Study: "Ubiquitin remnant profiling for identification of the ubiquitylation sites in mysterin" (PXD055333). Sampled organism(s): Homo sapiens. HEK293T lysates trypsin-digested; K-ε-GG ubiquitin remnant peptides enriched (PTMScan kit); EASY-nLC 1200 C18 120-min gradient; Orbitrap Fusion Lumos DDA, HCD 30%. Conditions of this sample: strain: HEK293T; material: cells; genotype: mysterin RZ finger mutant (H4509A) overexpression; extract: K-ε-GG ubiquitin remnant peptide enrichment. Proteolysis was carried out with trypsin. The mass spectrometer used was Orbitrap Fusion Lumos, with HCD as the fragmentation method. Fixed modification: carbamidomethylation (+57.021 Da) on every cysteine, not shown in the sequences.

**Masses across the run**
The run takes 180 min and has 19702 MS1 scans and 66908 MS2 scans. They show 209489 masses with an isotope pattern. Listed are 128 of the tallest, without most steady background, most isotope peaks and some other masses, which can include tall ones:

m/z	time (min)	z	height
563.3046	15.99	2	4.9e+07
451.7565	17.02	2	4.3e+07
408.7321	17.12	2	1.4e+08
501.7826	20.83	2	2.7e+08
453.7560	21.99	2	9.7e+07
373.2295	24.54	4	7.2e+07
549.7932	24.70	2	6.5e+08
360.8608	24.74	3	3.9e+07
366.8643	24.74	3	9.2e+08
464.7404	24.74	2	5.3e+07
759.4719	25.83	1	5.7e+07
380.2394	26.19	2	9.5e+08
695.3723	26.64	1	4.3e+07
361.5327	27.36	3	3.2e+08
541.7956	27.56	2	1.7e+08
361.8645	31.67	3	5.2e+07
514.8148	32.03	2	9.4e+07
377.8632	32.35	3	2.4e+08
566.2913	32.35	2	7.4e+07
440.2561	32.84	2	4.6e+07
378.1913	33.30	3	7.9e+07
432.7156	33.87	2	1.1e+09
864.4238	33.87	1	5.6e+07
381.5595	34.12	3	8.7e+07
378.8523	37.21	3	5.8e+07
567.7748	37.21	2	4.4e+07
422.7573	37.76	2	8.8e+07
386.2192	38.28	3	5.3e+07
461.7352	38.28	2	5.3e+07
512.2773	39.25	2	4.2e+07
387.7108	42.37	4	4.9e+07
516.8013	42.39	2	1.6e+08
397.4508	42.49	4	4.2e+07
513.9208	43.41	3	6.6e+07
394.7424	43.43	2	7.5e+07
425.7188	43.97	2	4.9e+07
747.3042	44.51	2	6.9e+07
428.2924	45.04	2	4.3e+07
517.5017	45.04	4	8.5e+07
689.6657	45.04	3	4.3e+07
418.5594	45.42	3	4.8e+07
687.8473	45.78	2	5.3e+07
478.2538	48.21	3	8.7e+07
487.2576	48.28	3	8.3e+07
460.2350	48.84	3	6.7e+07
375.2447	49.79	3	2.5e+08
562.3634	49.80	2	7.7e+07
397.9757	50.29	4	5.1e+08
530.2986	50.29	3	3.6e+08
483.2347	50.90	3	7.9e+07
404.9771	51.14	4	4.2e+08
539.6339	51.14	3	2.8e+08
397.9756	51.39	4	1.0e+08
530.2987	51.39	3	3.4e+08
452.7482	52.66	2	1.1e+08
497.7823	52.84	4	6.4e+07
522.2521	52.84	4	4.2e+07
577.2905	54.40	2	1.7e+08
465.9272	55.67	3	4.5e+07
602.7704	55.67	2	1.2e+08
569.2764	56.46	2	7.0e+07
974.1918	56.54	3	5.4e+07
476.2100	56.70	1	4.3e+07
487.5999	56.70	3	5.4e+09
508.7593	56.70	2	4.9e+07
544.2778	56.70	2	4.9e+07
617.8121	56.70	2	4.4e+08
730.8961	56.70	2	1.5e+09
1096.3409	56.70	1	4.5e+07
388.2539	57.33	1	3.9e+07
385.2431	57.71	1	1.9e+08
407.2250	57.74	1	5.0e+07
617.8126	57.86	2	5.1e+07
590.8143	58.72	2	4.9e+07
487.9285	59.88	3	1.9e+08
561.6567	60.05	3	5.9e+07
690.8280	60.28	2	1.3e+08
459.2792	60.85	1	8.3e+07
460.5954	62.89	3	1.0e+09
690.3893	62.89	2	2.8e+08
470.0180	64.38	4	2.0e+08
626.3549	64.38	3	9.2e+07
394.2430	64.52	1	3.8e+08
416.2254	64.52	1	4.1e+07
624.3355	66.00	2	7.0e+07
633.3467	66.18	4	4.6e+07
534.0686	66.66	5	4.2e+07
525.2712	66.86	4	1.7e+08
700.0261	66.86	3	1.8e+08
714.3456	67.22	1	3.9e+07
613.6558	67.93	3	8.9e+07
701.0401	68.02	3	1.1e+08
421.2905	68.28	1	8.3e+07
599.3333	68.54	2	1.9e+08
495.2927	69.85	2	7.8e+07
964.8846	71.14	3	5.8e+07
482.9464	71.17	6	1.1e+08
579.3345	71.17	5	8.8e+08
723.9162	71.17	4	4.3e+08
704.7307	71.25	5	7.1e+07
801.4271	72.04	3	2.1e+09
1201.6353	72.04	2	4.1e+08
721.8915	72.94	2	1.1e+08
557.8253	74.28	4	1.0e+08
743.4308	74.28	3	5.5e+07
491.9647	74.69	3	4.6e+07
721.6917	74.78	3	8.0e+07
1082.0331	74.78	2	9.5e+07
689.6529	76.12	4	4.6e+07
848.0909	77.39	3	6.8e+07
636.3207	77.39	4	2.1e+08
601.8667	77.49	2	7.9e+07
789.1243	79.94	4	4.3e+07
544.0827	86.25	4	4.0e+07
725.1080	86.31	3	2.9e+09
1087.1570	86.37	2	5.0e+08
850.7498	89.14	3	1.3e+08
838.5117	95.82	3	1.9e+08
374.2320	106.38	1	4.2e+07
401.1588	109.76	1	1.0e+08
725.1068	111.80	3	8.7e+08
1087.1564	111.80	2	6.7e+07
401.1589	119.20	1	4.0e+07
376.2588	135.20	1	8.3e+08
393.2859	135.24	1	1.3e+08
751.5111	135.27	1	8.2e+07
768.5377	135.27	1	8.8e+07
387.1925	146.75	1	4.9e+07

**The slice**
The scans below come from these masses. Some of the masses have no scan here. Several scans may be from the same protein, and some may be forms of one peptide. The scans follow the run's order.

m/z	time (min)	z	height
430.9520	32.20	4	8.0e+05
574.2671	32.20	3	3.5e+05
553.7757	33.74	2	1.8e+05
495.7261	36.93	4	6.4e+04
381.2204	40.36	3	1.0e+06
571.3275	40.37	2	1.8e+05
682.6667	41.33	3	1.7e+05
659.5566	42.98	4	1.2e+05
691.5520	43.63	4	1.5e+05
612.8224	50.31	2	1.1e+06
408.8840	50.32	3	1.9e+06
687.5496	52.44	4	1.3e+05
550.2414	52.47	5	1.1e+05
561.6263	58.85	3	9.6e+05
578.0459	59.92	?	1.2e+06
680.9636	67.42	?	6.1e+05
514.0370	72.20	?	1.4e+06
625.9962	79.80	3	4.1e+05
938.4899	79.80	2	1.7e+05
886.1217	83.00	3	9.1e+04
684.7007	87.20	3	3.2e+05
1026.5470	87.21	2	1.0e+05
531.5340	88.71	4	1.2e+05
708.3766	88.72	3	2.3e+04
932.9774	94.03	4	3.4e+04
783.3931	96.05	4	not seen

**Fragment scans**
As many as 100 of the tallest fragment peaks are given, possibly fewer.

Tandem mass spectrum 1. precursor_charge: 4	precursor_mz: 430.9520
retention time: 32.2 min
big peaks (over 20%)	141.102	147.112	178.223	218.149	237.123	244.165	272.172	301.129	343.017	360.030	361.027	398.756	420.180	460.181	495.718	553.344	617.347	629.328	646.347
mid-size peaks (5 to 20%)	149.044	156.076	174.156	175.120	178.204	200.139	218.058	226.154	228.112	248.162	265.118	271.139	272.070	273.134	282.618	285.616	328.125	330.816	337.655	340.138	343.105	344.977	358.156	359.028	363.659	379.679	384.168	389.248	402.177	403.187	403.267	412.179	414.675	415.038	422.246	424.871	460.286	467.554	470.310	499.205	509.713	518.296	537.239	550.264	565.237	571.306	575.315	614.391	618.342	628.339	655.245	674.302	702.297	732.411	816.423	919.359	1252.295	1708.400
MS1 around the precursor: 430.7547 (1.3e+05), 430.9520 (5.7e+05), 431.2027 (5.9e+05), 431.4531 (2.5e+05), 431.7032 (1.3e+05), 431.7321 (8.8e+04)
Candidates, best first:
#1 TYHYHCGVQDK(+114.04)AK 99%
Source protein: PHD finger protein 6 (PHF6, Q8IWS0)
Fragment matches: 237.123 a2, 460.181 b7^2, 218.149 y2, 147.112 y1, 575.315 y4, 402.177 b3, 509.713 b8^2, 674.302 a5, 460.286 y3, 702.297 b5, 265.118 b2, 565.237 b4, 384.168 b3-H2O, 200.139 y2-H2O, 919.359 b7, 340.138 b8^3

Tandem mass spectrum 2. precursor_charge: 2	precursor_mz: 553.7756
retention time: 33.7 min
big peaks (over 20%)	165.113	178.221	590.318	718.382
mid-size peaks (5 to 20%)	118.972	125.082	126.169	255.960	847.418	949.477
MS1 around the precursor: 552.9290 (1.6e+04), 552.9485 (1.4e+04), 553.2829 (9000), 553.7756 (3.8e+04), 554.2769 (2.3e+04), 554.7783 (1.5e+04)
Candidates, best first:
#1 SATEQSGTGIR 90%
Source protein: Apoptosis-inducing factor 1, mitochondrial (AIFM1, O95831)
Fragment matches: 718.382 y7, 590.318 y6, 847.418 y8

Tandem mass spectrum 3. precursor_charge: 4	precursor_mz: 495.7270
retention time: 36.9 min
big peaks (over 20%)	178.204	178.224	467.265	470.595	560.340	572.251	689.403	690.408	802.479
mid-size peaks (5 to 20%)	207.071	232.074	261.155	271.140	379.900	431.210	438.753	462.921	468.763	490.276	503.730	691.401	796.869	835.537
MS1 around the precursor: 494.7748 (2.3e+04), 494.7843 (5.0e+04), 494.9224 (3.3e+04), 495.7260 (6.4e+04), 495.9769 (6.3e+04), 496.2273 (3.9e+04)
Candidates, best first:
#1 ACVK(+114.04)TYHYHCGVQDK 50%
#2 ACVKTYHYHCGVQDK(+114.04) 10%
#3 something unlisted 40%
Source protein: PHD finger protein 6 (PHF6, Q8IWS0), if the peptide is right
Fragment matches for the leading candidate: 572.251 y9^2, 232.074 b2, 503.730 y8^2

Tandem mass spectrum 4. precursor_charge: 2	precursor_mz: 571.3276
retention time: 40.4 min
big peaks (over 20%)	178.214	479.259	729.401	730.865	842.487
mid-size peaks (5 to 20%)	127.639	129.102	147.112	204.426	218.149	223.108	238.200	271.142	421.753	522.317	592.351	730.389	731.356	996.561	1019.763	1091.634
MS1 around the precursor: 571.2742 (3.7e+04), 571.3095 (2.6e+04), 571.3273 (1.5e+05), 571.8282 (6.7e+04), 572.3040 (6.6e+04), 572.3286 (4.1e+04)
Candidates, best first:
#1 GK(+114.04)LHIFNAK 99%
Source protein: PHD finger protein 6 (PHF6, Q8IWS0)
Fragment matches: 479.259 y4, 729.401 y6, 842.487 y7, 129.102 y1-H2O, 592.351 y5, 218.149 y2, 147.112 y1

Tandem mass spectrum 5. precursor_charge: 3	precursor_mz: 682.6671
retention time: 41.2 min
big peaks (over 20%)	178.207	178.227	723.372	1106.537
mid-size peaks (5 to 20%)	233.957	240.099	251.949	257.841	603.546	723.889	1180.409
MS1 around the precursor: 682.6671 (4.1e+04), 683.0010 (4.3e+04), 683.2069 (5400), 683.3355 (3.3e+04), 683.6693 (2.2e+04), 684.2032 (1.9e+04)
Candidates, best first:
#1 ATAQDNPK(+114.04)SATEQSGTGIR 60%
#2 something unlisted 40%
Source protein: Apoptosis-inducing factor 1, mitochondrial (AIFM1, O95831), if the peptide is right
Fragment matches: 1106.537 y11, 723.372 y13^2

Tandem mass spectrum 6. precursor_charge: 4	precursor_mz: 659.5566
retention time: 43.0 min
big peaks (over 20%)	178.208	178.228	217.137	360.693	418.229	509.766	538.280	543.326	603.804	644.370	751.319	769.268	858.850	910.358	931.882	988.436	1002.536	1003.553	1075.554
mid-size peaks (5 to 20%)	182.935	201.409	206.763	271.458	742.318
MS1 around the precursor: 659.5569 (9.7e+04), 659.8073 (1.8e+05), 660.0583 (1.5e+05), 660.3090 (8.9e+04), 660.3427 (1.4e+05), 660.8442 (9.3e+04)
Candidates, best first:
#1 LSSEHYSSQSHGNSMTELK(+114.04)PSSK 60%
#2 something unlisted 40%
Source protein: AF4/FMR2 family member 4 (AFF4, Q9UHB7), if the peptide is right
Fragment matches: 418.229 y4, 751.319 b14^2, 931.882 b17^2, 1003.553 y8, 988.436 b18^2, 858.850 b16-NH3^2, 742.318 b14-H2O^2

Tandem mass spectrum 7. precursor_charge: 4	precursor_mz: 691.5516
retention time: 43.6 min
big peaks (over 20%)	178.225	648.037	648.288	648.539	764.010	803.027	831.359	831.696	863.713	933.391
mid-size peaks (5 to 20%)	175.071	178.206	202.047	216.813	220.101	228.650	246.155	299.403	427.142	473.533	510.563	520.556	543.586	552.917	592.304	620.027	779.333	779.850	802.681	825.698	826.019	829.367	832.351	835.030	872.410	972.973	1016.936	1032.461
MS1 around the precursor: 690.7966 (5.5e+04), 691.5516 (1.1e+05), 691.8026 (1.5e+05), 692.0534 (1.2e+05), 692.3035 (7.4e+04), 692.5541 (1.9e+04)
Candidates, best first:
#1 SSPSDTRPK(+114.04)CGFCHVGEEENEAR 90%
Source protein: PHD finger protein 6 (PHF6, Q8IWS0)
Fragment matches: 831.696 y20^3+i, 648.288 y21^4+i, 648.539 y21^4+2i, 648.037 y21^4, 933.391 y8, 863.713 y21^3, 831.359 y20^3, 764.010 y18^3, 1032.461 y9, 175.071 b2, 246.155 y2, 1016.936 y16^2

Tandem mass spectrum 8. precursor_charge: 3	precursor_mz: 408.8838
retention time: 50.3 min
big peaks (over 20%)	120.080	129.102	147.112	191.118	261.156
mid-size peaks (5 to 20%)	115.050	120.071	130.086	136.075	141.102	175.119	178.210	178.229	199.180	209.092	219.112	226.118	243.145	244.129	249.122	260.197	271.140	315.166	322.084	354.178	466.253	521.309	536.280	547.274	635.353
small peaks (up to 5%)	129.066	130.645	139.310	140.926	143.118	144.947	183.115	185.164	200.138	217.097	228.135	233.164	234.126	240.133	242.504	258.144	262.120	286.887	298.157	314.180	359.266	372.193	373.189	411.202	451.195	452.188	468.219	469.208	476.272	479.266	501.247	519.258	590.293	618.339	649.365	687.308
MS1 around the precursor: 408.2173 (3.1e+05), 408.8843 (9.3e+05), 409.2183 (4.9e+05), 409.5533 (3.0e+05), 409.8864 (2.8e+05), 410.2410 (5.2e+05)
Candidates, best first:
#1 AFEK(+114.04)NIFNK 98%
Source protein: Coatomer subunit zeta-1 (COPZ1, P61923)
Fragment matches: 120.080 imm F, 191.118 a2, 129.102 y1-H2O, 261.156 y2, 147.112 y1, 130.086 y1-NH3, 219.112 b2, 635.353 y5, 244.129 y2-NH3, 521.309 y4, 243.145 y2-H2O, 590.293 b4, 228.135 internal NI, 501.247 internal FEK(+114.04)-H2O, 262.120 internal FN, 234.126 internal FN-CO, 687.308 b5-NH3, 519.258 internal FEK(+114.04), 200.138 internal NI-CO

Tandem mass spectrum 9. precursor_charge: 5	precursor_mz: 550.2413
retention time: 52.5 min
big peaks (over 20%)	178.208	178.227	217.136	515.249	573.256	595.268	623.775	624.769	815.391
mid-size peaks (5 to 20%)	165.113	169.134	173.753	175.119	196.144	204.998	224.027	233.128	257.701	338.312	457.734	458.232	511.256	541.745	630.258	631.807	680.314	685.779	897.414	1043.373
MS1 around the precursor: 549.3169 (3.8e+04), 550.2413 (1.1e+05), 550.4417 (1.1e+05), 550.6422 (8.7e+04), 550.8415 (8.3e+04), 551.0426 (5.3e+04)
Candidates, best first:
#1 LMCSLCHCPGATIGCDVK(+114.04)TCHR 90%
Source protein: PHD finger protein 6 (PHF6, Q8IWS0)
Fragment matches: 623.775 y9^2, 595.268 y8^2, 815.391 y5, 515.249 y7^2, 573.256 y4, 217.136 a2, 680.314 y10^2, 685.779 b12-H2O^2, 458.232 y6^2+i, 457.734 y6^2, 175.119 y1

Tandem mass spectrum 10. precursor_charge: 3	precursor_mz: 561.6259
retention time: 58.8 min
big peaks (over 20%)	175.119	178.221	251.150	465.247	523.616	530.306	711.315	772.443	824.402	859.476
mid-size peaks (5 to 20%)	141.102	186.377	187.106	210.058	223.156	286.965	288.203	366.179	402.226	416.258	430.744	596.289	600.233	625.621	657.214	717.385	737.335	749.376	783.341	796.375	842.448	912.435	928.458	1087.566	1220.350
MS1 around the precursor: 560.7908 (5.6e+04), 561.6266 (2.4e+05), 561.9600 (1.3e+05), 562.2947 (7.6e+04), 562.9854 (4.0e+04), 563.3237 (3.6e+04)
Candidates, best first:
#1 HLDVMDLSK(+114.04)NQIR 99%
Source protein: Leucine-rich repeat-containing protein 57 (LRRC57, Q8N9N7)
Fragment matches: 711.315 b6, 530.306 y4, 859.476 y6, 772.443 y5, 465.247 b4, 175.119 y1, 251.150 b2, 824.402 b7, 288.203 y2, 223.156 a2, 366.179 b3, 842.448 y6-NH3, 416.258 y3, 596.289 b5

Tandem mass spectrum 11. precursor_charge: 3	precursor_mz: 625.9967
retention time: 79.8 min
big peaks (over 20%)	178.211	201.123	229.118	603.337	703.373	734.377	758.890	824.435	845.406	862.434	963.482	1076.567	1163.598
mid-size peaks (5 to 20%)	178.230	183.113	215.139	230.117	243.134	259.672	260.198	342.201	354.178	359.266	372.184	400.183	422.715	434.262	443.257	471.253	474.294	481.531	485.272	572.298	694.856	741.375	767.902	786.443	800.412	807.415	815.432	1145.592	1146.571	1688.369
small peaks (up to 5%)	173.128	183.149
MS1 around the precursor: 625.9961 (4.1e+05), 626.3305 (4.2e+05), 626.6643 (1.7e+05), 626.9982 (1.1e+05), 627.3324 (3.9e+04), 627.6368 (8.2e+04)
Candidates, best first:
#1 VEIEK(+114.04)SLTQMEDVLK 99%
Source protein: Protein Mis18-alpha (MIS18A, Q9NYP9)
Fragment matches: 229.118 b2, 201.123 a2, 963.482 y8, 734.377 y6, 1163.598 y10, 862.434 y7, 703.373 y11^2, 1076.567 y9, 824.435 y13^2, 603.337 y5, 758.890 y12-H2O^2, 845.406 y7-NH3, 485.272 internal IEK(+114.04), 359.266 y3, 260.198 y2, 474.294 y4, 342.201 b3, 243.134 internal EI, 815.432 y13-H2O^2, 215.139 internal LT, 1145.592 y10-H2O, 1146.571 y10-NH3, 800.412 b6, 694.856 y11-NH3^2, 422.715 y7-H2O^2

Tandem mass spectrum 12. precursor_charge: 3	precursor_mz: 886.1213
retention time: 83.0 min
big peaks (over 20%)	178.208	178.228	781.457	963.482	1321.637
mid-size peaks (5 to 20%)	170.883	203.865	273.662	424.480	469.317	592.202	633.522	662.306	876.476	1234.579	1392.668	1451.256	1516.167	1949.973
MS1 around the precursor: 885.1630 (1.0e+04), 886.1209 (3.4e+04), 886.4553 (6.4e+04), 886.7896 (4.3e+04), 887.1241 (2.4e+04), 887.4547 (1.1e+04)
Candidates, best first:
#1 LK(+114.04)IPSQPLDASASGDVSCVDEILK 90%
Source protein: AF4/FMR2 family member 4 (AFF4, Q9UHB7)
Fragment matches: 963.482 y8, 1321.637 y12, 781.457 b6, 469.317 b3, 1392.668 y13, 1234.579 y11

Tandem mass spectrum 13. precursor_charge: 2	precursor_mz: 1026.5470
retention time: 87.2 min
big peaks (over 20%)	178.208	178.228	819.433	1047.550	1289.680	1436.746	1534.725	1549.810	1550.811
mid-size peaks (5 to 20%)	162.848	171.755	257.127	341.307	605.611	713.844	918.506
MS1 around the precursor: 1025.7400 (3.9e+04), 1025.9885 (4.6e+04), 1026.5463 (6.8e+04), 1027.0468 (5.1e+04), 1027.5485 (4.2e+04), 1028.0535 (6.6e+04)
Candidates, best first:
#1 GQAFVIFK(+114.04)EVSSATNALR 90%
Source protein: U1 small nuclear ribonucleoprotein A (SNRPA, P09012)
Fragment matches: 1436.746 y12, 1289.680 y11, 819.433 y8, 1047.550 y10, 1550.811 y13+i, 1549.810 y13, 918.506 y9, 257.127 b3

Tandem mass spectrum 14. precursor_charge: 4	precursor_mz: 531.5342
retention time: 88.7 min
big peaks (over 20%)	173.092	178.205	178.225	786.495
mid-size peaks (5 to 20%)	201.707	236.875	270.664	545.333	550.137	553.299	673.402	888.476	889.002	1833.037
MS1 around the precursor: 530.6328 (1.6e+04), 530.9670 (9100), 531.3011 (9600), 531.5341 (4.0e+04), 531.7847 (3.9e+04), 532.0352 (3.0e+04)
Candidates, best first:
#1 AEFGDFDIK(+114.04)TVLQEIKR 90%
Source protein: PHD finger protein 6 (PHF6, Q8IWS0)
Fragment matches: 173.092 a2, 786.495 y6, 888.476 y14^2, 673.402 y5, 545.333 y4

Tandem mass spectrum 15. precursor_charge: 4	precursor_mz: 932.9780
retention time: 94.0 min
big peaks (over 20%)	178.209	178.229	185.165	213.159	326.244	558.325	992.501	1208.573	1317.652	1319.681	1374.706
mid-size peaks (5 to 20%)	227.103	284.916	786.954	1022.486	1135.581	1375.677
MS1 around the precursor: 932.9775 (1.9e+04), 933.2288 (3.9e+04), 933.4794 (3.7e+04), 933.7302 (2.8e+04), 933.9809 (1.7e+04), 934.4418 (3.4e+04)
Candidates, best first:
#1 VLIVSEDPELPYMRPPLSK(+114.04)ELWFSDDPNVTK 60%
#2 something unlisted 40%
Source protein: Apoptosis-inducing factor 1, mitochondrial (AIFM1, O95831), if the peptide is right
Fragment matches: 1317.652 y21^2, 213.159 b2, 558.325 y5, 185.165 a2, 326.244 b3, 1208.573 y10, 1022.486 y9, 227.103 internal PE

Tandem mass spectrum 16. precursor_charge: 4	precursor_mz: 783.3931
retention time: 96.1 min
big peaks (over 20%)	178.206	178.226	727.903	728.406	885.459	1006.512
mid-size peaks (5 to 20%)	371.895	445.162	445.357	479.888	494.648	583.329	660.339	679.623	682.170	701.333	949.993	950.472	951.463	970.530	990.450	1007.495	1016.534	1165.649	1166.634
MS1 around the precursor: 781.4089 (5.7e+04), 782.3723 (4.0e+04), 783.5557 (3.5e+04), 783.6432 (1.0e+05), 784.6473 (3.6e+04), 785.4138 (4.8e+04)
Candidates, best first:
#1 VGEYWWNAILEGEEPIDIDKINK(+114.04)ER 80%
#2 VGEYWWNAILEGEEPIDIDK(+114.04)INKER 10%
Source protein: NudC domain-containing protein 3 (NUDCD3, Q8IVD9)
Fragment matches for the leading candidate: 728.406 y11^2+i, 885.459 y14^2, 727.903 y11^2, 1006.512 y16^2, 949.993 y15^2, 1016.534 y7, 660.339 y4

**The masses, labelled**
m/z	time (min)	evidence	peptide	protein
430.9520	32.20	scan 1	TYHYHCGVQDK(+114.04)AK	PHF6
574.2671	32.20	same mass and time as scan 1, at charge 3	TYHYHCGVQDK(+114.04)AK	PHF6
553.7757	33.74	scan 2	SATEQSGTGIR	AIFM1
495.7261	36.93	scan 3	ACVK(+114.04)TYHYHCGVQDK (only a guess)	PHF6, if the peptide is right
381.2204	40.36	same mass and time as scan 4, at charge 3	GK(+114.04)LHIFNAK	PHF6
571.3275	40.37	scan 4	GK(+114.04)LHIFNAK	PHF6
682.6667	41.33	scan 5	ATAQDNPK(+114.04)SATEQSGTGIR (uncertain)	AIFM1, if the peptide is right
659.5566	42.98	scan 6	LSSEHYSSQSHGNSMTELK(+114.04)PSSK (uncertain)	AFF4, if the peptide is right
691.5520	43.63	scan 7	SSPSDTRPK(+114.04)CGFCHVGEEENEAR	PHF6
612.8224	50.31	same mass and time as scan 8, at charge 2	AFEK(+114.04)NIFNK	COPZ1
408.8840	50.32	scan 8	AFEK(+114.04)NIFNK	COPZ1
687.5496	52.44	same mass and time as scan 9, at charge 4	LMCSLCHCPGATIGCDVK(+114.04)TCHR	PHF6
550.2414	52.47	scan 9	LMCSLCHCPGATIGCDVK(+114.04)TCHR	PHF6
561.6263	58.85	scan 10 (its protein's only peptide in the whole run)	HLDVMDLSK(+114.04)NQIR	LRRC57 (rests on one peptide)
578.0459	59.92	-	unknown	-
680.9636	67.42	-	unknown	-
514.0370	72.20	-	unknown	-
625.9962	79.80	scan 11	VEIEK(+114.04)SLTQMEDVLK	MIS18A
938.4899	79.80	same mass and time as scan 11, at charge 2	VEIEK(+114.04)SLTQMEDVLK	MIS18A
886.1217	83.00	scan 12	LK(+114.04)IPSQPLDASASGDVSCVDEILK	AFF4
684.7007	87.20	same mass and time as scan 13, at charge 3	GQAFVIFK(+114.04)EVSSATNALR	SNRPA
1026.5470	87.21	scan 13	GQAFVIFK(+114.04)EVSSATNALR	SNRPA
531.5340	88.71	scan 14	AEFGDFDIK(+114.04)TVLQEIKR	PHF6
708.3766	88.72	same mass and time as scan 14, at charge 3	AEFGDFDIK(+114.04)TVLQEIKR	PHF6
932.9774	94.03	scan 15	VLIVSEDPELPYMRPPLSK(+114.04)ELWFSDDPNVTK (uncertain)	AIFM1, if the peptide is right
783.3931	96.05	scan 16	VGEYWWNAILEGEEPIDIDKINK(+114.04)ER (site uncertain)	NUDCD3

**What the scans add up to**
- Scans 1, 4, 7, 9 and 14: 5 peptides of PHD finger protein 6 (PHF6, Q8IWS0). These scans cover residues 80-101, 203-234, 258-274 and 300-312 of its 365 residues. Scan 3 may belong here too.